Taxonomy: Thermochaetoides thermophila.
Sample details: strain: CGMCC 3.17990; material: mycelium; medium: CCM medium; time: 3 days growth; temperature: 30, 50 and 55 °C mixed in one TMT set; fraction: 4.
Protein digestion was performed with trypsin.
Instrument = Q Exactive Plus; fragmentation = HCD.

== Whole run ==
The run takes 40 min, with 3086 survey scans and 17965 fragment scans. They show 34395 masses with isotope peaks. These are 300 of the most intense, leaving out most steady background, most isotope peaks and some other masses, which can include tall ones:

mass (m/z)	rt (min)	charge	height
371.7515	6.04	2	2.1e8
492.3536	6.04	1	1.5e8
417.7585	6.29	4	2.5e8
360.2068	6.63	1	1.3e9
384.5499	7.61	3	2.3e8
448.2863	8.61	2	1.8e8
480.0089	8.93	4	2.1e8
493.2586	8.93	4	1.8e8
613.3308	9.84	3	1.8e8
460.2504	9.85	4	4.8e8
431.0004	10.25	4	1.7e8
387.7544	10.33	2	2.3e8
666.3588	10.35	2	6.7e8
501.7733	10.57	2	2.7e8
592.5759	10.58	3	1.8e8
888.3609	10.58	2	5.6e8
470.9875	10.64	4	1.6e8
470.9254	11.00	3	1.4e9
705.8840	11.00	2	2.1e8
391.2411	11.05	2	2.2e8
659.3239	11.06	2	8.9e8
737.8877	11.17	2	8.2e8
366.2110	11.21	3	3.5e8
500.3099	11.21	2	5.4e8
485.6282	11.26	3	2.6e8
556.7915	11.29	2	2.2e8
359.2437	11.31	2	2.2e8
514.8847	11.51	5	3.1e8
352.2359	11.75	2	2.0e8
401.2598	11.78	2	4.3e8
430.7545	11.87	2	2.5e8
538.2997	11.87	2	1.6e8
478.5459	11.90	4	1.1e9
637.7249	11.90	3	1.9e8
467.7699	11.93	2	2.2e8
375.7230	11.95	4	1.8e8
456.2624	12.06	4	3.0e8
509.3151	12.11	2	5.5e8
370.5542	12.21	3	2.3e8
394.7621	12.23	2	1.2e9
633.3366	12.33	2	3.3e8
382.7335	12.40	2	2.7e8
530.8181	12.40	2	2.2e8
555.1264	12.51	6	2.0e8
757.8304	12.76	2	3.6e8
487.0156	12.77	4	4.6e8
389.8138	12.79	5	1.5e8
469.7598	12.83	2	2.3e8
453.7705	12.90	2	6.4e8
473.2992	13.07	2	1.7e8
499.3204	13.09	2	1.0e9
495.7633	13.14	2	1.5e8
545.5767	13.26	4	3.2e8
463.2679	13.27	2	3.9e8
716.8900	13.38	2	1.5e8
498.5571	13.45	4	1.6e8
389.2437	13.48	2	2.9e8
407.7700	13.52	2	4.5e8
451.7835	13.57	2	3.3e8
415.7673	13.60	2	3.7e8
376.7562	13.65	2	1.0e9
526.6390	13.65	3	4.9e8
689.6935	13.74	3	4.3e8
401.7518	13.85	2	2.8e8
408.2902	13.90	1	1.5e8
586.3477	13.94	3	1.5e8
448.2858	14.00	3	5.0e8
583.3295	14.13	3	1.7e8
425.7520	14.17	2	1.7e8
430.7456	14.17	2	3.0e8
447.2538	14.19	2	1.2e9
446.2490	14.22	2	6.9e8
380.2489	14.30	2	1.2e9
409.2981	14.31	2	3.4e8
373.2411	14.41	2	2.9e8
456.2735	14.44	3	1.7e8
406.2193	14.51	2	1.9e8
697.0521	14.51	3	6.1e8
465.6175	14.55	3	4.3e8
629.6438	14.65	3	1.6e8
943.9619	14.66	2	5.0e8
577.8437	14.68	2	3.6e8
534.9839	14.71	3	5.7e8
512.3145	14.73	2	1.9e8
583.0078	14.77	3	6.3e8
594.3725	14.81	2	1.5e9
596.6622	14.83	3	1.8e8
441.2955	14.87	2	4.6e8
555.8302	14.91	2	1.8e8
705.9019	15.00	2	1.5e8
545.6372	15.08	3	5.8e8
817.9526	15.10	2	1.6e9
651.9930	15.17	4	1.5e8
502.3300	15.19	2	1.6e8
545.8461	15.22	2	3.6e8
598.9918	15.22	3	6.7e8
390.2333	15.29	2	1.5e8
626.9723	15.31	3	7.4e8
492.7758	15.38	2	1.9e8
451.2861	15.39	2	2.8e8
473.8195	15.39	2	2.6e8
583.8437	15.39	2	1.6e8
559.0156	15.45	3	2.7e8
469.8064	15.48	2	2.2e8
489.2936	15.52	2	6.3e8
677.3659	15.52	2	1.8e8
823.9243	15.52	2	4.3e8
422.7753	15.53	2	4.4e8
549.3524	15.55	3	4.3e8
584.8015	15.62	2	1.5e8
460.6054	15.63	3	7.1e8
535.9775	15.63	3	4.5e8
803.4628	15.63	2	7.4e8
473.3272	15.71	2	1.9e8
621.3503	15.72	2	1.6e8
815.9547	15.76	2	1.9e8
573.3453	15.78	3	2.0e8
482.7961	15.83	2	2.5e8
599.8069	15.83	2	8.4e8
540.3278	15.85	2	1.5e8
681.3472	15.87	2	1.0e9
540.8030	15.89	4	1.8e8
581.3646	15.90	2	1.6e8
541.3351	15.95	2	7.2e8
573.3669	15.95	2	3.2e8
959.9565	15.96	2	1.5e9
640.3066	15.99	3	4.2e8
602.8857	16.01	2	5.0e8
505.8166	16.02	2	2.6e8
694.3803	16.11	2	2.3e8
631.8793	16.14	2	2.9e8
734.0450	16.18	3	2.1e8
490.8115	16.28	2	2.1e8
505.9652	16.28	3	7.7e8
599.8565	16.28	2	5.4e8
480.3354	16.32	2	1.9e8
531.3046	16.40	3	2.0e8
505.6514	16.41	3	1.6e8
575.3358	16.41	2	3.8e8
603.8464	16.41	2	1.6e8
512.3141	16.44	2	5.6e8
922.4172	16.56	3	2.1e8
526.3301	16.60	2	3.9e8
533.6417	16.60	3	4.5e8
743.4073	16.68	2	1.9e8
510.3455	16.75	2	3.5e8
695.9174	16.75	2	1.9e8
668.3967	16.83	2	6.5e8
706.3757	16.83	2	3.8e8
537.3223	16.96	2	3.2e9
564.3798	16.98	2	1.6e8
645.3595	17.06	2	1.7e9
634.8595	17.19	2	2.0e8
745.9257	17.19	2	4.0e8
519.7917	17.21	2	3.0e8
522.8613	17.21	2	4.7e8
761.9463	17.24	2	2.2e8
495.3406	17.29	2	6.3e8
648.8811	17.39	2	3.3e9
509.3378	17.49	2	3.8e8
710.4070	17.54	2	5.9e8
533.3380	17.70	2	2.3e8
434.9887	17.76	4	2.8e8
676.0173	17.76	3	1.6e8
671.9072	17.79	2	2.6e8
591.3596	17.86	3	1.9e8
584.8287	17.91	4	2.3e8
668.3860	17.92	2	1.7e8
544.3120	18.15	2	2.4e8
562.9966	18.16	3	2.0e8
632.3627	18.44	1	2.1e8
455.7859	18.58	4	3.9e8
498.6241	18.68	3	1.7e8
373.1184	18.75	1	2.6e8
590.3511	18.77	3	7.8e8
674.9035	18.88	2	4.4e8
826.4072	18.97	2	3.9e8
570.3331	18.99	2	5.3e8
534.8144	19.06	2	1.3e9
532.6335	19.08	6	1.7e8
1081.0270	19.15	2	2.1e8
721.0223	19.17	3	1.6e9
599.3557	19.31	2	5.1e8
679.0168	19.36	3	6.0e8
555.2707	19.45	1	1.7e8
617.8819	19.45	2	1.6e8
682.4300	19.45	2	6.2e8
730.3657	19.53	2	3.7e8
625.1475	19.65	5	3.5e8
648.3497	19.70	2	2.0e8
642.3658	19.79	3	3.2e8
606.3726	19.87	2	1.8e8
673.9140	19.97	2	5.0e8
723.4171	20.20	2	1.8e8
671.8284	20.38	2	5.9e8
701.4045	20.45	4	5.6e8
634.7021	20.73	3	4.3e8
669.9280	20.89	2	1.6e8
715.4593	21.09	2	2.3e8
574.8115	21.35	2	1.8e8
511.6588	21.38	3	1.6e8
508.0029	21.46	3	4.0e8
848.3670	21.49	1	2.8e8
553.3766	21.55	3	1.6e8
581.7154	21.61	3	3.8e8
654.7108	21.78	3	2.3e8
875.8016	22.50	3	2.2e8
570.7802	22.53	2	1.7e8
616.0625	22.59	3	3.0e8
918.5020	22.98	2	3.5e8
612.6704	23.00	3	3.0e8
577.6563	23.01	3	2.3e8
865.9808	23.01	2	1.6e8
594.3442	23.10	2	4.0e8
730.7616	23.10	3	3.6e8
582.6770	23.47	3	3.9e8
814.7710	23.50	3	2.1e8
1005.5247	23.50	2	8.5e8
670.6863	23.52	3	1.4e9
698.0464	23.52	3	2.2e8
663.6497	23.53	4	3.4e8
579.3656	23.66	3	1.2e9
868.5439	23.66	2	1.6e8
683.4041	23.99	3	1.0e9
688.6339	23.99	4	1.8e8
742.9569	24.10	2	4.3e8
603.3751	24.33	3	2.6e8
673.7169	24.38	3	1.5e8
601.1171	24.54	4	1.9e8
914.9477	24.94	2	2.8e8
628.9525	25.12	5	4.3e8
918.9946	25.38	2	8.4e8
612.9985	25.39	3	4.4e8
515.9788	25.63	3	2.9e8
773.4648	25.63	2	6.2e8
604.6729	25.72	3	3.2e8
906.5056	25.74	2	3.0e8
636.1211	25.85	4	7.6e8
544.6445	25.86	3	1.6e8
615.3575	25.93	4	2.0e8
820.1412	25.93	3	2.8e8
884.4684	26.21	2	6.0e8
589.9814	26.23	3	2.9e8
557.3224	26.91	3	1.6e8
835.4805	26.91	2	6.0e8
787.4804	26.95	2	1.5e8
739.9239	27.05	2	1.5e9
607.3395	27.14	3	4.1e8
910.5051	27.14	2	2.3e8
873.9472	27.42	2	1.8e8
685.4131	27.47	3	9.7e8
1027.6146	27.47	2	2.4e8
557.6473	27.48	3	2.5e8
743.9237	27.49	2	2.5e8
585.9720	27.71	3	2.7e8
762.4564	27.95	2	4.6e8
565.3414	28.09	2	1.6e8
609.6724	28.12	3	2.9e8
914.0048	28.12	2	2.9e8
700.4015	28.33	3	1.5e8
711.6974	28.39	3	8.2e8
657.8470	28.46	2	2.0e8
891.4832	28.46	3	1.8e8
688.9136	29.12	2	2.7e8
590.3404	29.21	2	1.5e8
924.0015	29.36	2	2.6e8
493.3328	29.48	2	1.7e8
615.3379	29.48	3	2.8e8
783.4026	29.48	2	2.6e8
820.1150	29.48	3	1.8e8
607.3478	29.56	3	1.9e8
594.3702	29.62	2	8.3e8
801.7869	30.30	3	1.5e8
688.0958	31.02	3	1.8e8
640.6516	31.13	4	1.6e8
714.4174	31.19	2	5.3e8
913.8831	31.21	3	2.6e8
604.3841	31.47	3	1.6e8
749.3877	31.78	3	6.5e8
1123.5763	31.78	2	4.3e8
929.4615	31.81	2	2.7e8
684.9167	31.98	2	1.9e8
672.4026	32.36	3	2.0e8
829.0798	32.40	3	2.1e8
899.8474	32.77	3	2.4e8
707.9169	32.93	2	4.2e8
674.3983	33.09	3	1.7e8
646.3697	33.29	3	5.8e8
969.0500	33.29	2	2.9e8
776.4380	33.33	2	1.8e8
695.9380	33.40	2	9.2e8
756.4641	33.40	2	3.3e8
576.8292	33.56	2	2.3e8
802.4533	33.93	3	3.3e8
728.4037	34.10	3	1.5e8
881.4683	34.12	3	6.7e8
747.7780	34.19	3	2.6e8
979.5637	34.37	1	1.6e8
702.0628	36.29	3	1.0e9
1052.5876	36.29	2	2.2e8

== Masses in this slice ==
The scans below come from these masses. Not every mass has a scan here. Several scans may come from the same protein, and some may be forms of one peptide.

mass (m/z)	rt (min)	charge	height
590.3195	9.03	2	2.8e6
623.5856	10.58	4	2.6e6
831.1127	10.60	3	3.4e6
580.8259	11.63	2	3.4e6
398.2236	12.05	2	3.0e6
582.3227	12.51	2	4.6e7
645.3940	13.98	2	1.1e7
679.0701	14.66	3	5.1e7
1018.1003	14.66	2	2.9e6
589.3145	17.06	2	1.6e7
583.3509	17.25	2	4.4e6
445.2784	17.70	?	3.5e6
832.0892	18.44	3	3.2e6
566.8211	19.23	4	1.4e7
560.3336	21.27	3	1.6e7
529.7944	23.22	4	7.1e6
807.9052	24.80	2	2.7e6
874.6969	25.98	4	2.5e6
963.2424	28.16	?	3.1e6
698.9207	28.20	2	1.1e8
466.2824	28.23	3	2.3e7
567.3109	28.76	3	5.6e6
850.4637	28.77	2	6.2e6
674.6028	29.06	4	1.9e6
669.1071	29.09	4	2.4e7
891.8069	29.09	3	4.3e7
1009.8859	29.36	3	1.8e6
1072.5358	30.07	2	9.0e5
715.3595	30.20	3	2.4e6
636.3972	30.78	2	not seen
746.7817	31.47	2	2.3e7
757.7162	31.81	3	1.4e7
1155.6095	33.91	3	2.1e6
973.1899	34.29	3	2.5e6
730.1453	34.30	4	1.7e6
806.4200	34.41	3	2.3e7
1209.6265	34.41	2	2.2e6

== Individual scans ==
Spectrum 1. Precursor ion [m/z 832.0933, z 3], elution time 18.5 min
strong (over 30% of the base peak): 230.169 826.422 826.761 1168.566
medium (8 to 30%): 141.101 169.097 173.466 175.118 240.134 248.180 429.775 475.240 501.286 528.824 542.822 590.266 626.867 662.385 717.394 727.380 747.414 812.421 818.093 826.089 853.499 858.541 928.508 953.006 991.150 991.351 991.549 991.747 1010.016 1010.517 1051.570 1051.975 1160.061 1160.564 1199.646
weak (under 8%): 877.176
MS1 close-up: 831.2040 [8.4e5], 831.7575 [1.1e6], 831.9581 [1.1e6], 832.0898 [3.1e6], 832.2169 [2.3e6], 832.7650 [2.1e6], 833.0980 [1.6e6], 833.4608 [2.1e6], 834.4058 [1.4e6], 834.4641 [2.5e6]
Peptide: (tmt)-GESQTNIEITK(tmt)EDDWNR as its M+1 isotope, probability 50%
Marked peaks: y1 at 175.118, y3 at 475.240, y4 at 590.266, b14^2+ at 1010.016, intact tag at 230.169, b14^2+ M+1 at 1010.517

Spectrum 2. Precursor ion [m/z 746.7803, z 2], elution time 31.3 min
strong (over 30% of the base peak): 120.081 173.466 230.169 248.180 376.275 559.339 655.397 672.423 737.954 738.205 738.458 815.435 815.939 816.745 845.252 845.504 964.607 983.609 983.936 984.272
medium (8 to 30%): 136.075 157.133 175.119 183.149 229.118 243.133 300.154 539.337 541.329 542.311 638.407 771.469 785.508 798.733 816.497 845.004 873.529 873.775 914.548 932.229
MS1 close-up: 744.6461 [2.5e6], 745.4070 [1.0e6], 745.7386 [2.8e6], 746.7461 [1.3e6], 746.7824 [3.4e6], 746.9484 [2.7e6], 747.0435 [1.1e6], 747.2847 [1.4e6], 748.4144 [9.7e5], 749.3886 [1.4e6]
Peptide: none found

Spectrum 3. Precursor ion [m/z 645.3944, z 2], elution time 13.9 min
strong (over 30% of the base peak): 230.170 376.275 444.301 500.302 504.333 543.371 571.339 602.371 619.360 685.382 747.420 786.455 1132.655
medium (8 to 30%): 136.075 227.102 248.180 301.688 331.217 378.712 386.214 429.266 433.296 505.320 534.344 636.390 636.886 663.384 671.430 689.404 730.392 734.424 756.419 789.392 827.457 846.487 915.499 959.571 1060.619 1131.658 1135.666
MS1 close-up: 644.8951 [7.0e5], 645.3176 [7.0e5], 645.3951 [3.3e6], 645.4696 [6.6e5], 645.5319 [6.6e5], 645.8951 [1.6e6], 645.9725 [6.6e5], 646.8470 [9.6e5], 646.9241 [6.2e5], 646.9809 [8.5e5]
Peptide: (tmt)-TLVQN(deam)AGK(tmt), probability 99%
Marked peaks: y1 at 376.275, y2 at 433.296, y3 at 504.333, y4 at 619.360, y5 at 747.420, y6 at 846.487, y7 at 959.571, b1 at 331.217, b2 at 444.301, b3 at 543.371, b4 at 671.430, b5 at 786.455, y5-NH3 at 730.392, precursor-H2O^2+ at 636.390, precursor-NH3^2+ at 636.886, intact tag at 230.170

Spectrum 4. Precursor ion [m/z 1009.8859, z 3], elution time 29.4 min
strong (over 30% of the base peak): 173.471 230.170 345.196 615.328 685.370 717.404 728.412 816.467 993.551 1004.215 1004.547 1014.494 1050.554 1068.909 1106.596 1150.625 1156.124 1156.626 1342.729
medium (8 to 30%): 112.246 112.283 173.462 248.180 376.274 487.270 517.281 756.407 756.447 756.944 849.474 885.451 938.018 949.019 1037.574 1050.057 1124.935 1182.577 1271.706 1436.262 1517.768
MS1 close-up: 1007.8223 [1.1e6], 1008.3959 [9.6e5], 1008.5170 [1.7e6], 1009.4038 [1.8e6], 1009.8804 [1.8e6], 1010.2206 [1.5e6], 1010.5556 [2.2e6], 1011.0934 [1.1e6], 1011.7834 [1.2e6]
Peptide: (tmt)-DAAQIPESLK(tmt)GENGTEIVPFLAGGR, probability 90%
Marked peaks: y7 at 717.404, y8 at 816.467, y18^2+ at 1037.574, y20^2+ at 1150.625, b1 at 345.196, b3 at 487.270, b4 at 615.328, b5 at 728.412, b10^2+ at 756.447, b12^2+ at 849.474, b16^2+ at 1050.057, b17^2+ at 1106.596, b18^2+ at 1156.124, precursor-NH3^3+ at 1004.215, intact tag at 230.170, b10^2+ M+1 at 756.944, precursor-NH3^3+ M+1 at 1004.547, b16^2+ M+1 at 1050.554, b18^2+ M+1 at 1156.626

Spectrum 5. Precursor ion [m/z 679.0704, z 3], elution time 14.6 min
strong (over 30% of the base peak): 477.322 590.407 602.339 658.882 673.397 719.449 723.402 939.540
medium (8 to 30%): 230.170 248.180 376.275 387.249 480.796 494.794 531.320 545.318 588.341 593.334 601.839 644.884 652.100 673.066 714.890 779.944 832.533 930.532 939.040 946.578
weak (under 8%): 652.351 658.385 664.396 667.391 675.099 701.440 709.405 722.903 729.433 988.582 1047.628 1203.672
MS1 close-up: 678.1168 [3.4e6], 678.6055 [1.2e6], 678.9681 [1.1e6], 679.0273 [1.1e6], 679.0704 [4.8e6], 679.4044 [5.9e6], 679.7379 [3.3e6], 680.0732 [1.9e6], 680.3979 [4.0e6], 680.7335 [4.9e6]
Peptide: (tmt)-K(tmt)GESQTNIEITK(tmt), probability 99%
Marked peaks: y1 at 376.275, y2 at 477.322, y3 at 590.407, y4 at 719.449, y5 at 832.533, y6 at 946.578, y7 at 1047.628, y8^2+ at 588.341, b3^2+ at 387.249, b5 at 988.582, b5^2+ at 494.794, b6^2+ at 545.318, b7 at 1203.672, b7^2+ at 602.339, b8^2+ at 658.882, b9^2+ at 723.402, b10^2+ at 779.944, y4-H2O at 701.440, b7-H2O^2+ at 593.334, b9-NH3^2+ at 714.890, precursor-H2O^3+ at 673.066, precursor-NH3^3+ at 673.397, intact tag at 230.170

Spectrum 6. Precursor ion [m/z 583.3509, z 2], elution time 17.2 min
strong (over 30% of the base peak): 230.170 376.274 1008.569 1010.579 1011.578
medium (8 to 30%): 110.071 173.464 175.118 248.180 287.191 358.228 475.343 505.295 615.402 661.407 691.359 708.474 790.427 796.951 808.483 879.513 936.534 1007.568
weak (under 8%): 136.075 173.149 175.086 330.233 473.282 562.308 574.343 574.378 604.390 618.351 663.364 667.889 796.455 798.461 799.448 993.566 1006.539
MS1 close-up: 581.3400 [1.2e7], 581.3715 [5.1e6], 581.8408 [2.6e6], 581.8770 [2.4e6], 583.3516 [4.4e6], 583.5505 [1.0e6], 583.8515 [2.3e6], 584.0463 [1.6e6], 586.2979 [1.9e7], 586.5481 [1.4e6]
Peptide: (tmt)-GAFGEVK(tmt), probability 99%
Marked peaks: y1 at 376.274, y2 at 475.343, y3 at 604.390, y4 at 661.407, y6 at 879.513, b1 at 287.191, b2 at 358.228, b3 at 505.295, b5 at 691.359, b6 at 790.427, a2 at 330.233, a5 at 663.364, precursor-H2O^2+ at 574.343, intact tag at 230.170

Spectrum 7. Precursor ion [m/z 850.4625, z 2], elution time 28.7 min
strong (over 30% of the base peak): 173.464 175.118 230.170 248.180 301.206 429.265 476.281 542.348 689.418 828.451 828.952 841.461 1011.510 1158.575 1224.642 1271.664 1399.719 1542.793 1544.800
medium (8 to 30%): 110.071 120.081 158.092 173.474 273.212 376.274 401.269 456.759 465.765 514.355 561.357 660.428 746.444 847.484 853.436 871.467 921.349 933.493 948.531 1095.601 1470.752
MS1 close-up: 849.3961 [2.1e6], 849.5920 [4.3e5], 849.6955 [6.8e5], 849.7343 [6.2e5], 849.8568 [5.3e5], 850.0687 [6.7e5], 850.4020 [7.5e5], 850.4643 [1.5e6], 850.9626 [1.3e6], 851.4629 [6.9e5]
Peptide: (tmt)-AQIFGTTFEITSR, probability 99%
Marked peaks: y1 at 175.118, y4 at 476.281, y7 at 853.436, y9 at 1011.510, y10 at 1158.575, y11 at 1271.664, y12 at 1399.719, b1 at 301.206, b2 at 429.265, b3 at 542.348, b4 at 689.418, b5 at 746.444, b6 at 847.484, b7 at 948.531, b8 at 1095.601, b9 at 1224.642, y1-NH3 at 158.092, a1 at 273.212, a2 at 401.269, a3 at 514.355, precursor-H2O^2+ at 841.461, imm F at 120.081, intact tag at 230.170

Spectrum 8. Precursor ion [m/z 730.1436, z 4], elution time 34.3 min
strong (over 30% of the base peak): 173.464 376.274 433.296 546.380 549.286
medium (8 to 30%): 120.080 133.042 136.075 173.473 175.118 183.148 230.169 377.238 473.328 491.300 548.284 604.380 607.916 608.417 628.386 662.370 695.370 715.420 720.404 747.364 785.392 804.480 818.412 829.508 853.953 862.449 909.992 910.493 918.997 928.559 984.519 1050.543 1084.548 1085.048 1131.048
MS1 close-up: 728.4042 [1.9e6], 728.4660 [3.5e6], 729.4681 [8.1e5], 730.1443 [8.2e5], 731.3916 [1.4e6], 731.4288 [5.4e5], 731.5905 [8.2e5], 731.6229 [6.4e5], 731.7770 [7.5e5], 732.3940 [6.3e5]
Peptide: (tmt)-GVLESPTTGIIDSHSLMMC(cam)LLGK(tmt), probability 90%
Marked peaks: y1 at 376.274, y2 at 433.296, y3 at 546.380, b4 at 628.386, b5 at 715.420, b15^2+ at 862.449, b16^2+ at 918.997, b17^2+ at 984.519, b16-H2O^2+ at 909.992, imm C(cam) at 133.042, intact tag at 230.169, b16-H2O^2+ M+1 at 910.493

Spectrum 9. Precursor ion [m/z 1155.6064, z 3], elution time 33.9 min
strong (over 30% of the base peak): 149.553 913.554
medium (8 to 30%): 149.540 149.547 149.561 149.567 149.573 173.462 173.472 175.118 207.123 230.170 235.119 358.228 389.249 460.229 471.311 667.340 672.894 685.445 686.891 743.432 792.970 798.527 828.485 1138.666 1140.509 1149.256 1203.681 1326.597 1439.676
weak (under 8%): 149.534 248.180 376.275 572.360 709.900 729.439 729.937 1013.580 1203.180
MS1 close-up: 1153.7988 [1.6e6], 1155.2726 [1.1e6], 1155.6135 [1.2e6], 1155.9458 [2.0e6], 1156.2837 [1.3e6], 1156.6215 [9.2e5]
Peptide: (tmt)-QITLLDPQPHIVALQELWTQEDYDTIR, probability 99%
Marked peaks: y1 at 175.118, y3 at 389.249, y5 at 667.340, y9 at 1140.509, y10 at 1326.597, y11 at 1439.676, b1 at 358.228, b2 at 471.311, b3 at 572.360, b4 at 685.445, b5 at 798.527, b6 at 913.554, b8 at 1138.666, b10^2+ at 686.891, b11^2+ at 743.432, b12^2+ at 792.970, b13^2+ at 828.485, b16^2+ at 1013.580, PH-CO internal at 207.123, PH internal at 235.119, PQPH internal at 460.229, intact tag at 230.170

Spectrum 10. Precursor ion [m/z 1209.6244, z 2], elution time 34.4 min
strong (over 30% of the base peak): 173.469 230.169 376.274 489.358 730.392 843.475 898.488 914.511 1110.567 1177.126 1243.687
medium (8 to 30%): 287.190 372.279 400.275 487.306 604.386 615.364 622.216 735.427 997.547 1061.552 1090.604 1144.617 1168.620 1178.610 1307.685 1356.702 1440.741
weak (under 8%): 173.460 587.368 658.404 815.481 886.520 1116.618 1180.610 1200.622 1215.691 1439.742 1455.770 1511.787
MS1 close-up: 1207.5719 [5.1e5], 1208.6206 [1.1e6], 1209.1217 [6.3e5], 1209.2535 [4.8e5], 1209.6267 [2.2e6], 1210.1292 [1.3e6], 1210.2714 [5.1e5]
Peptide: (tmt)-GISQDLAM(ox)FVPDYMDIK(tmt) as its M+1 isotope, probability 99%
Marked peaks: y1 at 376.274, y2 at 489.358, y3 at 604.386, y4 at 735.427, y5 at 898.488, y7 at 1110.567, y9 at 1356.702, b1 at 287.190, b2 at 400.275, b3 at 487.306, b4 at 615.364, b5 at 730.392, b6 at 843.475, b7 at 914.511, b8 at 1061.552, b10 at 1307.685, y10-CH4SO at 1439.742, b8-CH4SO at 997.547, b9-CH4SO at 1144.617, b10-CH4SO at 1243.687, b12-CH4SO at 1455.770, a2 at 372.279, a4 at 587.368, a6 at 815.481, a7 at 886.520, precursor-CH4SO^2+ at 1177.126, precursor-NH3^2+ at 1200.622, PDYMD internal at 622.216, intact tag at 230.169, y10-CH4SO M+1 at 1440.741

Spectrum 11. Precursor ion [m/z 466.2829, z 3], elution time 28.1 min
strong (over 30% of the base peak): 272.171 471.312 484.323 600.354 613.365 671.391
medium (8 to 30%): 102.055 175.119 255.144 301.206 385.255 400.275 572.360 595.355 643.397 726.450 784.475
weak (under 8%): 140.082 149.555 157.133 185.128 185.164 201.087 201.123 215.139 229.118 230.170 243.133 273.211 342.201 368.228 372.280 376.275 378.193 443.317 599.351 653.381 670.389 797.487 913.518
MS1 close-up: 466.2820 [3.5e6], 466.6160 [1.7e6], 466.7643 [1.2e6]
Peptide: (tmt)-AVAEALEVIPR, probability 99%
Marked peaks: y1 at 175.119, y2 at 272.171, y3 at 385.255, y4 at 484.323, y5 at 613.365, y6 at 726.450, y7 at 797.487, b1 at 301.206, b2 at 400.275, b3 at 471.312, b4 at 600.354, b5 at 671.391, b6 at 784.475, b7 at 913.518, y2-NH3 at 255.144, y3-NH3 at 368.228, y5-H2O at 595.355, b5-H2O at 653.381, a1 at 273.211, a2 at 372.280, a3 at 443.317, a4 at 572.360, a5 at 643.397, AL-CO internal at 157.133, AL internal at 185.128, AE internal at 201.087, EV-CO internal at 201.123, LE-CO internal at 215.139, EV internal at 229.118, LE internal at 243.133, LEV internal at 342.201, imm E at 102.055, intact tag at 230.170

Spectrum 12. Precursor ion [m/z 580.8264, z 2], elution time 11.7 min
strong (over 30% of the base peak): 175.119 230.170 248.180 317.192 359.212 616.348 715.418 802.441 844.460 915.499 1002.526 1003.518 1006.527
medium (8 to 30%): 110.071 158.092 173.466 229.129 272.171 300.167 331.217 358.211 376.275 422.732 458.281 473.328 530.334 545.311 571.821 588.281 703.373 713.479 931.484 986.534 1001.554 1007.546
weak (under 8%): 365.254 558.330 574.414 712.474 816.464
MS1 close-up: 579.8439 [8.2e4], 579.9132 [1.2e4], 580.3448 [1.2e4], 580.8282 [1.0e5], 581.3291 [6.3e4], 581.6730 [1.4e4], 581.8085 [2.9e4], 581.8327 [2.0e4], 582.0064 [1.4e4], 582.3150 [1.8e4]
Peptide: (tmt)-EVSAVEAAR, probability 99%
Marked peaks: y1 at 175.119, y3 at 317.192, y7 at 703.373, y8 at 802.441, b1 at 359.212, b2 at 458.281, b3 at 545.311, b4 at 616.348, b5 at 715.418, b6 at 844.460, b7 at 915.499, b8 at 986.534, y1-NH3 at 158.092, y2-NH3 at 229.129, y3-NH3 at 300.167, a1 at 331.217, a6 at 816.464, precursor-H2O^2+ at 571.821, intact tag at 230.170

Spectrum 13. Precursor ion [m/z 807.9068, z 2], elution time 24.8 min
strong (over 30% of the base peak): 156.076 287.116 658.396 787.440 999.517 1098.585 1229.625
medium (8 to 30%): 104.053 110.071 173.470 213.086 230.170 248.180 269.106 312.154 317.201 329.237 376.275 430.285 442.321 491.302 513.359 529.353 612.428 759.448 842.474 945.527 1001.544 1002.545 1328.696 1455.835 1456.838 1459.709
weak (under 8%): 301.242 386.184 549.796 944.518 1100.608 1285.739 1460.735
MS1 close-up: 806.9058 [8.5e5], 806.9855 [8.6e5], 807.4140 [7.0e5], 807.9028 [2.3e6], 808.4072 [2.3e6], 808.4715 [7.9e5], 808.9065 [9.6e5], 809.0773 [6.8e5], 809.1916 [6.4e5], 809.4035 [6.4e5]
Peptide: (tmt)-SIVEEPDVMVMH, probability 99%
Marked peaks: y1 at 156.076, y2 at 287.116, y3 at 386.184, b1 at 317.201, b2 at 430.285, b3 at 529.353, b4 at 658.396, b5 at 787.440, b7 at 999.517, b8 at 1098.585, b9 at 1229.625, b10 at 1328.696, y2-H2O at 269.106, a5 at 759.448, PD internal at 213.086, PDV internal at 312.154, imm M at 104.053, imm H at 110.071, intact tag at 230.170

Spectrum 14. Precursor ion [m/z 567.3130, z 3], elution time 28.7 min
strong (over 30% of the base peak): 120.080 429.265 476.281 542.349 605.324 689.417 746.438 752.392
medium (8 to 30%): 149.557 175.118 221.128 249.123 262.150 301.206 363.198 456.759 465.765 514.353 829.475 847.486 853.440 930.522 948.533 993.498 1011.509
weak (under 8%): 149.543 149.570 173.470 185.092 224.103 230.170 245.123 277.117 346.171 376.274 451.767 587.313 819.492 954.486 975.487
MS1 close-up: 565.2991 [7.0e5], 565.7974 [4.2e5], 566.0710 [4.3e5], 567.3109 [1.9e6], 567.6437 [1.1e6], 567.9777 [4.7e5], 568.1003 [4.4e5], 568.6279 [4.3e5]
The same neutral mass as scan 7, in a different charge state and at about the same time. Shared peaks include scan 7's b4, b5, b6, b7, y1, y4, y7 and y9.
Peptide: (tmt)-AQIFGTTFEITSR, probability 99%
Marked peaks: y1 at 175.118, y2 at 262.150, y3 at 363.198, y4 at 476.281, y5 at 605.324, y6 at 752.392, y7 at 853.440, y8 at 954.486, y9 at 1011.509, b1 at 301.206, b2 at 429.265, b3 at 542.349, b4 at 689.417, b5 at 746.438, b6 at 847.486, b7 at 948.533, y2-NH3 at 245.123, y3-NH3 at 346.171, y5-H2O at 587.313, y9-H2O at 993.498, b6-H2O at 829.475, b7-H2O at 930.522, a3 at 514.353, a6 at 819.492, TF-CO internal at 221.128, TF internal at 249.123, FE internal at 277.117, imm F at 120.080, intact tag at 230.170

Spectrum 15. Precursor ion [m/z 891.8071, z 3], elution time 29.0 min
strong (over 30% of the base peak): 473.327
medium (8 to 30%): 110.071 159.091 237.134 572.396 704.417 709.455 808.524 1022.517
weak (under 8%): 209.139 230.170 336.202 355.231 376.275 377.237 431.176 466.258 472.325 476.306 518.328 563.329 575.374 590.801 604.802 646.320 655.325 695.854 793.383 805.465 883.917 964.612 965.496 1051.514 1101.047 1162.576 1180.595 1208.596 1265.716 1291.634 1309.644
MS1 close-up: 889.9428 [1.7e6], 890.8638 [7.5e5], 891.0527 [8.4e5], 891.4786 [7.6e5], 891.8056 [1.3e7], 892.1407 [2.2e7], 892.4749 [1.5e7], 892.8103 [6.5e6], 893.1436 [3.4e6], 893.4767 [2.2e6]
Peptide: (tmt)-FVVETC(cam)GWTVDDAGVVHVPK(tmt), probability 99%
Marked peaks: y1 at 376.275, y2 at 473.327, y3 at 572.396, y4 at 709.455, y4^2+ at 355.231, y5 at 808.524, y7 at 964.612, y8^2+ at 518.328, b1 at 377.237, b2 at 476.306, b3 at 575.374, b4 at 704.417, b5 at 805.465, b6 at 965.496, b7 at 1022.517, b8 at 1208.596, b9 at 1309.644, b17^2+ at 1051.514, b18^2+ at 1101.047, b9-H2O at 1291.634, a8 at 1180.595, VH-CO internal at 209.139, VH internal at 237.134, VVH internal at 336.202, TVDD internal at 431.176, imm H at 110.071, imm W at 159.091, intact tag at 230.170

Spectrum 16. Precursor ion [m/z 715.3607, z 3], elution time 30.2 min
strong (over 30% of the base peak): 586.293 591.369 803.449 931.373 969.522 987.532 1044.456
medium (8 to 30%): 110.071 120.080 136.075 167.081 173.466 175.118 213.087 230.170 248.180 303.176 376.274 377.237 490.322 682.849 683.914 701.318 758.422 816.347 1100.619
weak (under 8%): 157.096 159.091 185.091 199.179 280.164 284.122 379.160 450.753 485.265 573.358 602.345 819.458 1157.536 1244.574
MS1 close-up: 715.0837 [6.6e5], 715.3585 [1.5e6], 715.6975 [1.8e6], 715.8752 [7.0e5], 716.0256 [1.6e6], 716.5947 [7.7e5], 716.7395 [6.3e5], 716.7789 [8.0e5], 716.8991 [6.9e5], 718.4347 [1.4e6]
Peptide: (tmt)-FITPDPSLLDDDPADAGR, probability 99%
Marked peaks: y1 at 175.118, y3 at 303.176, y6 at 586.293, y7 at 701.318, y8 at 816.347, y9 at 931.373, y10 at 1044.456, y11 at 1157.536, y12 at 1244.574, b1 at 377.237, b2 at 490.322, b3 at 591.369, b5 at 803.449, b7 at 987.532, b8 at 1100.619, b3-H2O at 573.358, b7-H2O at 969.522, PS-CO internal at 157.096, PS-H2O internal at 167.081, PS internal at 185.091, PD internal at 213.087, DPA internal at 284.122, imm F at 120.080, intact tag at 230.170

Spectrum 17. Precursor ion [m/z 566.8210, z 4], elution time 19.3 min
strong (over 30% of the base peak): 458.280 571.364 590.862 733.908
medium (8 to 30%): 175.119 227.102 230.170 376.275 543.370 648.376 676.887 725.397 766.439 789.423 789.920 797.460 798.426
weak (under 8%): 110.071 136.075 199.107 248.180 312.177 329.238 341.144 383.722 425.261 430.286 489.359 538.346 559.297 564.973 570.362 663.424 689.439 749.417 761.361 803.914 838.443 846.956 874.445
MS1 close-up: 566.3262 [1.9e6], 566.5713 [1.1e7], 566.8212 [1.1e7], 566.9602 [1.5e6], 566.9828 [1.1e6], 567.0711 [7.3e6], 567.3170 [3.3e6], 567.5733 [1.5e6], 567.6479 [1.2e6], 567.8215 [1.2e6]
Peptide: (tmt)-VEIPENGN(deam)GK(tmt)PMLIHR as its M+1 isotope, probability 90%
Marked peaks: y1 at 175.119, y2 at 312.177, y3 at 425.261, y4 at 538.346, y6 at 766.439, y6^2+ at 383.722, y8^2+ at 590.862, y9^2+ at 648.376, y10^2+ at 676.887, y11^2+ at 733.908, y12^2+ at 798.426, y13^2+ at 846.956, y13^3+ at 564.973, b1 at 329.238, b2 at 458.280, b3 at 571.364, b5 at 797.460, b10^2+ at 749.417, y11-NH3^2+ at 725.397, y12-NH3^2+ at 789.920, y13-NH3^2+ at 838.443, a2 at 430.286, a3 at 543.370, PE-CO internal at 199.107, PE internal at 227.102, PEN internal at 341.144, imm H at 110.071, intact tag at 230.170

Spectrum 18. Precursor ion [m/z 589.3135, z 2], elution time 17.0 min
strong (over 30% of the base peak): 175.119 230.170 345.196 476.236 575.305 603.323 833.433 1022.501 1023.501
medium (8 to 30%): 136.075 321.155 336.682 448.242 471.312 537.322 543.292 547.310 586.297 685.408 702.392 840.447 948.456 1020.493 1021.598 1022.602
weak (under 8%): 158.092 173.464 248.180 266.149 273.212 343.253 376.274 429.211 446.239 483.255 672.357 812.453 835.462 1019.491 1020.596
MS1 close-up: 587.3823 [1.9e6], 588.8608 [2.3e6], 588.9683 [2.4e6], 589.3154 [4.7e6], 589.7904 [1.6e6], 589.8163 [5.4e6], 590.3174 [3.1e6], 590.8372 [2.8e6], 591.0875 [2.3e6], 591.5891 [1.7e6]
Peptide: (tmt)-DMVPPAYR, probability 99%
Marked peaks: y1 at 175.119, y5 at 603.323, y6 at 702.392, y7 at 833.433, b1 at 345.196, b2 at 476.236, b3 at 575.305, b4 at 672.357, b6 at 840.447, y1-NH3 at 158.092, y2-NH3 at 321.155, y5-NH3 at 586.297, a2 at 448.242, a3 at 547.310, a6 at 812.453, PPA internal at 266.149, PPAY internal at 429.211, imm Y at 136.075, intact tag at 230.170

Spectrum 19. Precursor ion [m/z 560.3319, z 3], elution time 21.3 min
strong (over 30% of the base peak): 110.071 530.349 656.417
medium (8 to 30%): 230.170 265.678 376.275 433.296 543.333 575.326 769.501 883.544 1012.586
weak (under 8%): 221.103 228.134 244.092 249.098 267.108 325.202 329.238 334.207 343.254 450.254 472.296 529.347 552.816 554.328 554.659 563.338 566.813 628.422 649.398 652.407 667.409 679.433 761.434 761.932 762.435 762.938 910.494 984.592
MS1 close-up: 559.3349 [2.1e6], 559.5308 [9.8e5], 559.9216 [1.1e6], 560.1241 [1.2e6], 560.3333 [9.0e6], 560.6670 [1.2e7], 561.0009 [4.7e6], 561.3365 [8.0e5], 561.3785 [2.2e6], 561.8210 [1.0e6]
Peptide: (tmt)-IEAIINEHPGK(tmt), probability 99%
Marked peaks: y1 at 376.275, y2 at 433.296, y3 at 530.349, y3^2+ at 265.678, y4 at 667.409, y4^2+ at 334.207, y6 at 910.494, b1 at 343.254, b2 at 472.296, b3 at 543.333, b4 at 656.417, b5 at 769.501, b6 at 883.544, b7 at 1012.586, b8^2+ at 575.326, y4-H2O at 649.398, b8-NH3^2+ at 566.813, a4 at 628.422, a7 at 984.592, precursor-H2O^3+ at 554.328, precursor-NH3^3+ at 554.659, IN internal at 228.134, NE internal at 244.092, EH-H2O internal at 249.098, EH internal at 267.108, imm H at 110.071, intact tag at 230.170

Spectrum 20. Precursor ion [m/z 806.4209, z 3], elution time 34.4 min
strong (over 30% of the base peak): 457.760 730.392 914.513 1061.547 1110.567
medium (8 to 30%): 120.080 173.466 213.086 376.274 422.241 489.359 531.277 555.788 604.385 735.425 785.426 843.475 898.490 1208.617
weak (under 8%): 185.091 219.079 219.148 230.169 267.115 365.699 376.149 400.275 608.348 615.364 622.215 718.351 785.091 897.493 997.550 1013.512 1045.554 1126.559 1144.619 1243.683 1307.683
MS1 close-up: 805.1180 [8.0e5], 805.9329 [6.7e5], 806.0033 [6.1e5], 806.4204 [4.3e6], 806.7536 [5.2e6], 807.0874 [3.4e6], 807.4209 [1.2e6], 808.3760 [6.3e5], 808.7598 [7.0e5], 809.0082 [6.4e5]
Peptide: (tmt)-GISQDLAM(ox)FVPDYMDIK(tmt), probability 99%
Marked peaks: y1 at 376.274, y2 at 489.359, y3 at 604.385, y4 at 735.425, y5 at 898.490, y6 at 1013.512, y7 at 1110.567, y7^2+ at 555.788, b2 at 400.275, b4 at 615.364, b5 at 730.392, b6 at 843.475, b7 at 914.513, b8 at 1061.547, b9 at 1208.617, b10 at 1307.683, b7-NH3 at 897.493, b8-CH4SO at 997.550, b9-CH4SO at 1144.619, b10-CH4SO at 1243.683, precursor-CH4SO^3+ at 785.091, PD-CO internal at 185.091, PD internal at 213.086, AM(ox) internal at 219.079, PDY internal at 376.149, PDYMD internal at 622.215, imm F at 120.080, intact tag at 230.169, precursor-CH4SO^3+ M+1 at 785.426

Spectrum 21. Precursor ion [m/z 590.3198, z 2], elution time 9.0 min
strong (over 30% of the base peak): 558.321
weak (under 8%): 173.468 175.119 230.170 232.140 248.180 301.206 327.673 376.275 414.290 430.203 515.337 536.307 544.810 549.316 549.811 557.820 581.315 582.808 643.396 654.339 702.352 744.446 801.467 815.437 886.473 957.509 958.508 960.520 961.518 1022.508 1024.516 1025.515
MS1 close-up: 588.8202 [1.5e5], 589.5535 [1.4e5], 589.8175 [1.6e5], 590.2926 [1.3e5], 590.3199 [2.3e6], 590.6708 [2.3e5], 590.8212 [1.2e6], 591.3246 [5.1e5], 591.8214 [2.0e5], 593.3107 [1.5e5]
Peptide: (tmt)-ALTQTGM(ox)GR, probability 90%
Marked peaks: y1 at 175.119, y2 at 232.140, b1 at 301.206, b2 at 414.290, b3 at 515.337, b4 at 643.396, b5 at 744.446, b6 at 801.467, y7-CH4SO at 702.352, y8-CH4SO at 815.437, precursor-CH4SO^2+ at 558.321, precursor-H2O^2+ at 581.315, intact tag at 230.170

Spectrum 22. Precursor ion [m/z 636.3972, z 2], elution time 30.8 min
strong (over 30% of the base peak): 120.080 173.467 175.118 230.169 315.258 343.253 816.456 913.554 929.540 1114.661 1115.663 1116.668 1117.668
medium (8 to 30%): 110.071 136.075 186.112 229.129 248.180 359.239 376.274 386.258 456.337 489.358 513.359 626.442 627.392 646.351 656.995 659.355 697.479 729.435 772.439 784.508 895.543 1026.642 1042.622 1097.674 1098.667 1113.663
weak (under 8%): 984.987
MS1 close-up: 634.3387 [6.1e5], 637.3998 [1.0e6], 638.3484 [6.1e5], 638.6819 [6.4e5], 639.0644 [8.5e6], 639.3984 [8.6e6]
Peptide: (tmt)-ILGIASELAR, probability 99%
Marked peaks: y1 at 175.118, y3 at 359.239, y6 at 646.351, y8 at 816.456, y9 at 929.540, b1 at 343.253, b2 at 456.337, b3 at 513.359, b4 at 626.442, b5 at 697.479, b6 at 784.508, b7 at 913.554, b8 at 1026.642, b9 at 1097.674, y2-NH3 at 229.129, b7-H2O at 895.543, a1 at 315.258, precursor-H2O^2+ at 627.392, intact tag at 230.169

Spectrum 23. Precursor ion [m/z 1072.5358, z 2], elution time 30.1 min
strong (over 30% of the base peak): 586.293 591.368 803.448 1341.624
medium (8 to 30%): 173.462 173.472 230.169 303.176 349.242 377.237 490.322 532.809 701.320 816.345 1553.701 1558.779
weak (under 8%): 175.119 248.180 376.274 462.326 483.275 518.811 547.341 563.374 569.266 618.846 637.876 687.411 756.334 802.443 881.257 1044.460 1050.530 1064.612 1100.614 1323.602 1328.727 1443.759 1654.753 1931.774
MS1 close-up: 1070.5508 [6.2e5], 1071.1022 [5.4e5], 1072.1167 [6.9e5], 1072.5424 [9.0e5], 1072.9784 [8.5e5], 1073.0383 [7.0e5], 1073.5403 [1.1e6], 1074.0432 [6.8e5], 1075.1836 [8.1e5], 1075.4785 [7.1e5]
Same neutral mass as scan 16, in a different charge state and at about the same time. The peaks in common include scan 16's b5, b8, y1, y3, y6, y7, y8 and y10.
Peptide: (tmt)-FITPDPSLLDDDPADAGR, probability 99%
Marked peaks: y1 at 175.119, y3 at 303.176, y6 at 586.293, y7 at 701.320, y8 at 816.345, y10 at 1044.460, y13 at 1341.624, y15 at 1553.701, y16 at 1654.753, b1 at 377.237, b2 at 490.322, b3 at 591.368, b5 at 803.448, b8 at 1100.614, b10 at 1328.727, b11 at 1443.759, b12 at 1558.779, y6-NH3 at 569.266, y13-H2O at 1323.602, a1 at 349.242, a2 at 462.326, a3 at 563.374, intact tag at 230.169

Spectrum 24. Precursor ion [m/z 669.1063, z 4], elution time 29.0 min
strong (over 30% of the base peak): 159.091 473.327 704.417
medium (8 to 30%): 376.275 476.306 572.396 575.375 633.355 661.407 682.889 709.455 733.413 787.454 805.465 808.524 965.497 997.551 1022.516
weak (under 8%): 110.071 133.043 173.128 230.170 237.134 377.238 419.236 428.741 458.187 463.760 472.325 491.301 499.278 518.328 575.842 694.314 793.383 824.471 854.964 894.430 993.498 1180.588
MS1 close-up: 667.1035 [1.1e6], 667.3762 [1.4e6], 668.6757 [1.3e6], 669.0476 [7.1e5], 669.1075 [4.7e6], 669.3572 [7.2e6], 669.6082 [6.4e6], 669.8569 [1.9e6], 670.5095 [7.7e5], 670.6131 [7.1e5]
The same neutral mass as scan 15, at another charge and at about the same time. The peaks in common include that scan's b6, b7, y1, y2, y3, y4, y5 and y8^2+.
Peptide: (tmt)-FVVETC(cam)GWTVDDAGVVHVPK(tmt), probability 99%
Marked peaks: y1 at 376.275, y2 at 473.327, y3 at 572.396, y4 at 709.455, y5 at 808.524, y8^2+ at 518.328, y9^2+ at 575.842, y10^2+ at 633.355, y11^2+ at 682.889, y12^2+ at 733.413, y14^2+ at 854.964, b1 at 377.238, b2 at 476.306, b3 at 575.375, b4 at 704.417, b5 at 805.465, b6 at 965.497, b7 at 1022.516, b5-H2O at 787.454, VH internal at 237.134, imm H at 110.071, imm C(cam) at 133.043, imm W at 159.091, intact tag at 230.170

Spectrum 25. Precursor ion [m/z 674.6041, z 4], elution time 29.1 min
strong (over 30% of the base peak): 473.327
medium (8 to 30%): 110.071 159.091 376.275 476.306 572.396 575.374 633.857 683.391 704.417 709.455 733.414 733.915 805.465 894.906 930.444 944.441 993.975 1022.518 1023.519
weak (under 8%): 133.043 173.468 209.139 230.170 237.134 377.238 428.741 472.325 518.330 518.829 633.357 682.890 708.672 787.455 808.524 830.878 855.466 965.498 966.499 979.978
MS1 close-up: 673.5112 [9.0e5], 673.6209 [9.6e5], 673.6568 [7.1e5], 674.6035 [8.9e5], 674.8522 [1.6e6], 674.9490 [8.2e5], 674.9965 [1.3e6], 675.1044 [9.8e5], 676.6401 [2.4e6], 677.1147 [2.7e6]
Peptide: unassigned

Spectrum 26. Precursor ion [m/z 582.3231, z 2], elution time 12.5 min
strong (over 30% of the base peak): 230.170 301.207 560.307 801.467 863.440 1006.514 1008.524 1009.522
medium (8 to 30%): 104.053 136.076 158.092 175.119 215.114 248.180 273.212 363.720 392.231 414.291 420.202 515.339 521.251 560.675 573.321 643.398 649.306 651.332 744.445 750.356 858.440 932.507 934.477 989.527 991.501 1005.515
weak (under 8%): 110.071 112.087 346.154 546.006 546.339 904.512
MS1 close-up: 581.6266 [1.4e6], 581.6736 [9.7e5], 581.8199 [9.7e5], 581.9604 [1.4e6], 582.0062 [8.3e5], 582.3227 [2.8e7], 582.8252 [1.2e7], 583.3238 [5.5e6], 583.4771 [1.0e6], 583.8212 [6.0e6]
Against scan 21, the neutral mass is about 15.99 Da lighter. Recurring here: that scan's b1, b2, b3, b4, b5, b6 and y1.
Peptide: (tmt)-ALTQTGMGR, probability 99%
Marked peaks: y1 at 175.119, y4 at 420.202, y5 at 521.251, y6 at 649.306, y7 at 750.356, y8 at 863.440, b1 at 301.207, b2 at 414.291, b3 at 515.339, b4 at 643.398, b5 at 744.445, b6 at 801.467, b7 at 932.507, b8 at 989.527, y1-NH3 at 158.092, y2-NH3 at 215.114, y3-NH3 at 346.154, a1 at 273.212, a7 at 904.512, precursor-H2O^2+ at 573.321, imm M at 104.053, imm R-NH3 at 112.087, intact tag at 230.170

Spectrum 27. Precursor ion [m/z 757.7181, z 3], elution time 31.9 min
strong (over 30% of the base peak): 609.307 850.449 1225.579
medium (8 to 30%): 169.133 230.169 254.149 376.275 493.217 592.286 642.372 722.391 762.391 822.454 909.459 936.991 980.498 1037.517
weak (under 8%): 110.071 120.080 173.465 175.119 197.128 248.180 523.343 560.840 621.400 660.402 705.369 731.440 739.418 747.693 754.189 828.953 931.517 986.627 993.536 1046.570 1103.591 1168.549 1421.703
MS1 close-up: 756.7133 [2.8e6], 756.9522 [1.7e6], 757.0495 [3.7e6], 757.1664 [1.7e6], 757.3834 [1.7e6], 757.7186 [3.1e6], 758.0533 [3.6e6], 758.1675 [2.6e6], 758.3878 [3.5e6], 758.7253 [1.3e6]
Peptide: (tmt)-YTDLQPVGMGAFGLVC(cam)SAR, probability 99%
Marked peaks: y1 at 175.119, y4 at 493.217, y5 at 592.286, y6 at 705.369, y7 at 762.391, y8 at 909.459, y9 at 980.498, y10 at 1037.517, y11 at 1168.549, y12 at 1225.579, y14 at 1421.703, b3 at 609.307, b4 at 722.391, b5 at 850.449, b7 at 1046.570, b8 at 1103.591, a5 at 822.454, PV-CO internal at 169.133, PV internal at 197.128, PVG internal at 254.149, imm F at 120.080, intact tag at 230.169

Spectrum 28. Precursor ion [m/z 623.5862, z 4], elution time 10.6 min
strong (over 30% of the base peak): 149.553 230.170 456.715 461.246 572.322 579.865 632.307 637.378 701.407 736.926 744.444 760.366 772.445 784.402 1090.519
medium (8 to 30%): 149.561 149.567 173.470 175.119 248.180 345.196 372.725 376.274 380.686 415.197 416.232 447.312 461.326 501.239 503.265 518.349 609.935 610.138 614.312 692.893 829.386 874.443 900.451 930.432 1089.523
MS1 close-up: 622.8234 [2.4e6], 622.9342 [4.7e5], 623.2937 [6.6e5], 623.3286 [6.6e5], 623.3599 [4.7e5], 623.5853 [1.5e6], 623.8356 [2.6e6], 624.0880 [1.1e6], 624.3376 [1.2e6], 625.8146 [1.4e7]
Peptide: (tmt)-DASEQSTAAQDGK(tmt)PEAAK(tmt), probability 99%
Marked peaks: y1 at 376.274, y2 at 447.312, y3 at 518.349, y5 at 744.444, y5^2+ at 372.725, y7^2+ at 579.865, y8^2+ at 637.378, y9^2+ at 701.407, y10^2+ at 736.926, y11^2+ at 772.445, b1 at 345.196, b2 at 416.232, b3 at 503.265, b4 at 632.307, b5 at 760.366, b9 at 1090.519, b13^2+ at 874.443, y9-NH3^2+ at 692.893, b6-H2O at 829.386, b7-H2O at 930.432, intact tag at 230.170

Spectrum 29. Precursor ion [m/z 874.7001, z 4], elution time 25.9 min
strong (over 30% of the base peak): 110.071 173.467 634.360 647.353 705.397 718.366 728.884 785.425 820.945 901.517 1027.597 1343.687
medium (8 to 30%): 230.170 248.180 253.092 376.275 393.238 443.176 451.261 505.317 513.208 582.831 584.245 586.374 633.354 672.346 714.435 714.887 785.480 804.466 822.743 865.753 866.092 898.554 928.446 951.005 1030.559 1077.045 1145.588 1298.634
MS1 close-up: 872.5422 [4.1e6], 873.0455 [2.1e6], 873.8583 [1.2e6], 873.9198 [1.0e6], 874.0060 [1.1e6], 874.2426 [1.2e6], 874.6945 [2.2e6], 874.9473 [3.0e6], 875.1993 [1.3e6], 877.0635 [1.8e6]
Peptide: (tmt)-ITAAQALEHEYLAPYHDPTDEPVAEEK(tmt), probability 99%
Marked peaks: y1 at 376.275, y2 at 505.317, y3 at 634.360, y4 at 705.397, y5 at 804.466, y6 at 901.517, y6^2+ at 451.261, y7 at 1030.559, y8 at 1145.588, y10 at 1343.687, y10^2+ at 672.346, y14^2+ at 928.446, b4 at 586.374, b5 at 714.435, b7 at 898.554, b8 at 1027.597, b9^2+ at 582.831, b10^2+ at 647.353, b11^2+ at 728.884, b12^2+ at 785.425, b13^2+ at 820.945, b15^2+ at 951.005, b17^2+ at 1077.045, b17^3+ at 718.366, b20^3+ at 822.743, b21^3+ at 865.753, HD internal at 253.092, PTDE internal at 443.176, PYHD internal at 513.208, imm H at 110.071, intact tag at 230.170, b21^3+ M+1 at 866.092

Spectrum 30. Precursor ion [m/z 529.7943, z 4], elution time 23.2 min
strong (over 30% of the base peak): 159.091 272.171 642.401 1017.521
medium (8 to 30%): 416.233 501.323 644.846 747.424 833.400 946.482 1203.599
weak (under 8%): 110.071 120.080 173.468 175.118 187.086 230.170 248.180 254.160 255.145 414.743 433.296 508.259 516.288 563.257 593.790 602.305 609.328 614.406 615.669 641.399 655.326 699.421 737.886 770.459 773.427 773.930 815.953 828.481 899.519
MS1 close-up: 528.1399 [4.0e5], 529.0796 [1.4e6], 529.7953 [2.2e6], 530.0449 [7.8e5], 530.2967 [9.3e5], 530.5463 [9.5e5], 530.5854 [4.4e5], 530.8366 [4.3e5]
Peptide: (tmt)-EGLLWALNRPGGHVDPR, probability 99%
Marked peaks: y1 at 175.118, y2 at 272.171, y11^2+ at 609.328, y12^2+ at 644.846, y13^2+ at 737.886, b2 at 416.233, b4 at 642.401, b5 at 828.481, b6 at 899.519, b12^2+ at 747.424, b13^2+ at 815.953, b15^3+ at 615.669, y2-H2O at 254.160, y2-NH3 at 255.145, a3 at 501.323, a4 at 614.406, PGGHVD internal at 563.257, imm H at 110.071, imm W at 159.091, intact tag at 230.170

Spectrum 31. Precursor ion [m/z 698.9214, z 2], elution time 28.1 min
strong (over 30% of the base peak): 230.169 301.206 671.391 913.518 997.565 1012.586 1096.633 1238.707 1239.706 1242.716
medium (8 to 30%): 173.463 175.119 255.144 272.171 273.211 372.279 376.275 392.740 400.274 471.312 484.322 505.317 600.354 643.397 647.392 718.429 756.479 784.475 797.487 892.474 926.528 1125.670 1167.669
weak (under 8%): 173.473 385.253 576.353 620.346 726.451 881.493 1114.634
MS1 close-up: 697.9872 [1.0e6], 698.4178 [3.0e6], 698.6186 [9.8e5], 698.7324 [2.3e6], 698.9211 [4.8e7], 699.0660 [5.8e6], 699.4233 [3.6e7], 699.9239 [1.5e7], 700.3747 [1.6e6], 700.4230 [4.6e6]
Same neutral mass as scan 11, at another charge and at about the same time. The peaks in common include scan 11's b6, b7, y1, y2, y3, y4, y6 and y7.
Peptide: (tmt)-AVAEALEVIPR, probability 99%
Marked peaks: y1 at 175.119, y2 at 272.171, y3 at 385.253, y4 at 484.322, y6 at 726.451, y7 at 797.487, y8 at 926.528, y9 at 997.565, y10 at 1096.633, b1 at 301.206, b2 at 400.274, b3 at 471.312, b4 at 600.354, b5 at 671.391, b6 at 784.475, b7 at 913.518, b8 at 1012.586, b9 at 1125.670, y2-NH3 at 255.144, a1 at 273.211, a2 at 372.279, a5 at 643.397, a6 at 756.479, intact tag at 230.169

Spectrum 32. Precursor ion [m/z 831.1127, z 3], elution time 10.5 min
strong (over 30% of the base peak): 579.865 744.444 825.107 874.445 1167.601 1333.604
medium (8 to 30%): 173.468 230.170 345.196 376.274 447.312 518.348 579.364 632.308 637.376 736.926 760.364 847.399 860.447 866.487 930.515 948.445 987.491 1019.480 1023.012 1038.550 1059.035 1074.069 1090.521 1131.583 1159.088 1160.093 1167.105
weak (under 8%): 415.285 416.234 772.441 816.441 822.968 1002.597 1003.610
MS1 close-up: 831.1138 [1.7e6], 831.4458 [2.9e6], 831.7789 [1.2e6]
The same neutral mass as scan 28, at another charge and at about the same time. Shared peaks include scan 28's y1, y2, y3, y5, y7^2+, y8^2+, y10^2+ and y11^2+.
Peptide: (tmt)-DASEQSTAAQDGK(tmt)PEAAK(tmt), probability 99%
Marked peaks: y1 at 376.274, y2 at 447.312, y3 at 518.348, y5 at 744.444, y7^2+ at 579.865, y8^2+ at 637.376, y10^2+ at 736.926, y11^2+ at 772.441, y12^2+ at 822.968, y13^2+ at 866.487, y14^2+ at 930.515, y16^2+ at 1038.550, y17^2+ at 1074.069, b1 at 345.196, b2 at 416.234, b4 at 632.308, b5 at 760.364, b6 at 847.399, b7 at 948.445, b8 at 1019.480, b9 at 1090.521, b11 at 1333.604, b13^2+ at 874.445, b15^2+ at 987.491, b16^2+ at 1023.012, precursor-H2O^3+ at 825.107, GK(tmt) internal at 415.285, intact tag at 230.170

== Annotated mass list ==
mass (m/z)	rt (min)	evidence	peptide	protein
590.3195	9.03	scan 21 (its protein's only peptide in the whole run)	(tmt)-ALTQTGM(ox)GR	Acyl-CoA dehydrogenase-like protein (G0SED4) (rests on one peptide)
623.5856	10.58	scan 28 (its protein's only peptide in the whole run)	(tmt)-DASEQSTAAQDGK(tmt)PEAAK(tmt)	tRNA pseudouridine synthase 1 (G0S3J9) (rests on one peptide)
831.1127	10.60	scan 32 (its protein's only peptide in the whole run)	(tmt)-DASEQSTAAQDGK(tmt)PEAAK(tmt)	tRNA pseudouridine synthase 1 (G0S3J9) (rests on one peptide)
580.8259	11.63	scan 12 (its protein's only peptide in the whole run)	(tmt)-EVSAVEAAR	GTP-binding protein (G0SHZ0) (rests on one peptide)
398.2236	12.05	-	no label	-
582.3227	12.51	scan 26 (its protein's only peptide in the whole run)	(tmt)-ALTQTGMGR	Acyl-CoA dehydrogenase-like protein (G0SED4) (rests on one peptide)
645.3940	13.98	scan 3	(tmt)-TLVQN(deam)AGK(tmt)	T-complex protein 1 subunit gamma (G0RZC0)
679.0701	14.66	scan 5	(tmt)-K(tmt)GESQTNIEITK(tmt)	T-complex protein 1 subunit gamma (G0RZC0)
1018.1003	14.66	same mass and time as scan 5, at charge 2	(tmt)-K(tmt)GESQTNIEITK(tmt)	T-complex protein 1 subunit gamma (G0RZC0)
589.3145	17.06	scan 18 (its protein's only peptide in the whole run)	(tmt)-DMVPPAYR	Mitochondrial import receptor subunit tom22 (G0S6L5) (rests on one peptide)
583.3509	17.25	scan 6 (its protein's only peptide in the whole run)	(tmt)-GAFGEVK(tmt)	non-specific serine/threonine protein kinase (G0S6N1) (rests on one peptide)
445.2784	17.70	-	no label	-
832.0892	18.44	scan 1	(tmt)-GESQTNIEITK(tmt)EDDWNR as its M+1 isotope (only a guess)	T-complex protein 1 subunit gamma (G0RZC0), if the peptide is right
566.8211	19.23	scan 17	(tmt)-VEIPENGN(deam)GK(tmt)PMLIHR as its M+1 isotope	Dihydrolipoamide acetyltransferase component of pyruvate dehydrogenase complex (G0S0D3)
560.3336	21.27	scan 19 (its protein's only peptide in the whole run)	(tmt)-IEAIINEHPGK(tmt)	YAG7-like dimerisation domain-containing protein (G0RYF2) (rests on one peptide)
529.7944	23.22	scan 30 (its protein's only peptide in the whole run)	(tmt)-EGLLWALNRPGGHVDPR	ADP-ribosylation factor GTPase-activating protein (G0SBP6) (rests on one peptide)
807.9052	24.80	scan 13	(tmt)-SIVEEPDVMVMH	Dihydrolipoamide acetyltransferase component of pyruvate dehydrogenase complex (G0S0D3)
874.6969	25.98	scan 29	(tmt)-ITAAQALEHEYLAPYHDPTDEPVAEEK(tmt)	Mitogen-activated protein kinase (G0S3W4)
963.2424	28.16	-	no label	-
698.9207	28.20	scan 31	(tmt)-AVAEALEVIPR	T-complex protein 1 subunit gamma (G0RZC0)
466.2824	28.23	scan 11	(tmt)-AVAEALEVIPR	T-complex protein 1 subunit gamma (G0RZC0)
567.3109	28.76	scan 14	(tmt)-AQIFGTTFEITSR	Mitogen-activated protein kinase (G0S3W4)
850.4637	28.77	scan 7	(tmt)-AQIFGTTFEITSR	Mitogen-activated protein kinase (G0S3W4)
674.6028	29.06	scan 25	no label	-
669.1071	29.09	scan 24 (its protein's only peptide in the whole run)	(tmt)-FVVETC(cam)GWTVDDAGVVHVPK(tmt)	Eukaryotic translation initiation factor 3 subunit K (G0S2Z7) (rests on one peptide)
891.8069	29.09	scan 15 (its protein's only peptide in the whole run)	(tmt)-FVVETC(cam)GWTVDDAGVVHVPK(tmt)	Eukaryotic translation initiation factor 3 subunit K (G0S2Z7) (rests on one peptide)
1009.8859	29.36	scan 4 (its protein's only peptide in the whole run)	(tmt)-DAAQIPESLK(tmt)GENGTEIVPFLAGGR	dihydroorotase (G0SED9) (rests on one peptide)
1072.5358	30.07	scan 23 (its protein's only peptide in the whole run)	(tmt)-FITPDPSLLDDDPADAGR	GPN-loop GTPase 3 (G0S097) (rests on one peptide)
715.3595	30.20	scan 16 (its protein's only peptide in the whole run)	(tmt)-FITPDPSLLDDDPADAGR	GPN-loop GTPase 3 (G0S097) (rests on one peptide)
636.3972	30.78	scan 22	(tmt)-ILGIASELAR	Dihydrolipoamide acetyltransferase component of pyruvate dehydrogenase complex (G0S0D3)
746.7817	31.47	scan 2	no label	-
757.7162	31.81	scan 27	(tmt)-YTDLQPVGMGAFGLVC(cam)SAR	Mitogen-activated protein kinase (G0S3W4)
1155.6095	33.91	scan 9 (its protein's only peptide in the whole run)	(tmt)-QITLLDPQPHIVALQELWTQEDYDTIR	Phospholipase C-like protein (G0SC85) (rests on one peptide)
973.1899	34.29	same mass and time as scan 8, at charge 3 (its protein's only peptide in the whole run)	(tmt)-GVLESPTTGIIDSHSLMMC(cam)LLGK(tmt)	L-2-hydroxyglutarate dehydrogenase, mitochondrial (G0S5V5) (rests on one peptide)
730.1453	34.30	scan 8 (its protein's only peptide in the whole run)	(tmt)-GVLESPTTGIIDSHSLMMC(cam)LLGK(tmt)	L-2-hydroxyglutarate dehydrogenase, mitochondrial (G0S5V5) (rests on one peptide)
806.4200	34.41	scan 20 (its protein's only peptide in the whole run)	(tmt)-GISQDLAM(ox)FVPDYMDIK(tmt)	Uncharacterized protein (G0S2I4) (rests on one peptide)
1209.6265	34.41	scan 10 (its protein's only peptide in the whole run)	(tmt)-GISQDLAM(ox)FVPDYMDIK(tmt) as its M+1 isotope	Uncharacterized protein (G0S2I4) (rests on one peptide)

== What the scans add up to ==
- Scans 3, 5, 11 and 31: 3 peptides of T-complex protein 1 subunit gamma (CTHT_0002430, G0RZC0, Chaetomium thermophilum). These scans cover residues 271-282 and 461-479 of its 562 residues. Scan 1 may belong here too.
- Scans 7, 14, 27 and 29: 3 peptides of Mitogen-activated protein kinase (CTHT_0039110, G0S3W4, Chaetomium thermophilum). These scans cover residues 7-38 and 288-314 of its 364 residues.
- Scans 13, 17 and 22: 3 peptides of Dihydrolipoamide acetyltransferase component of pyruvate dehydrogenase complex (CTHT_0009610, G0S0D3, Chaetomium thermophilum). These scans cover residues 350-365, 393-402 and 499-510 of its 512 residues.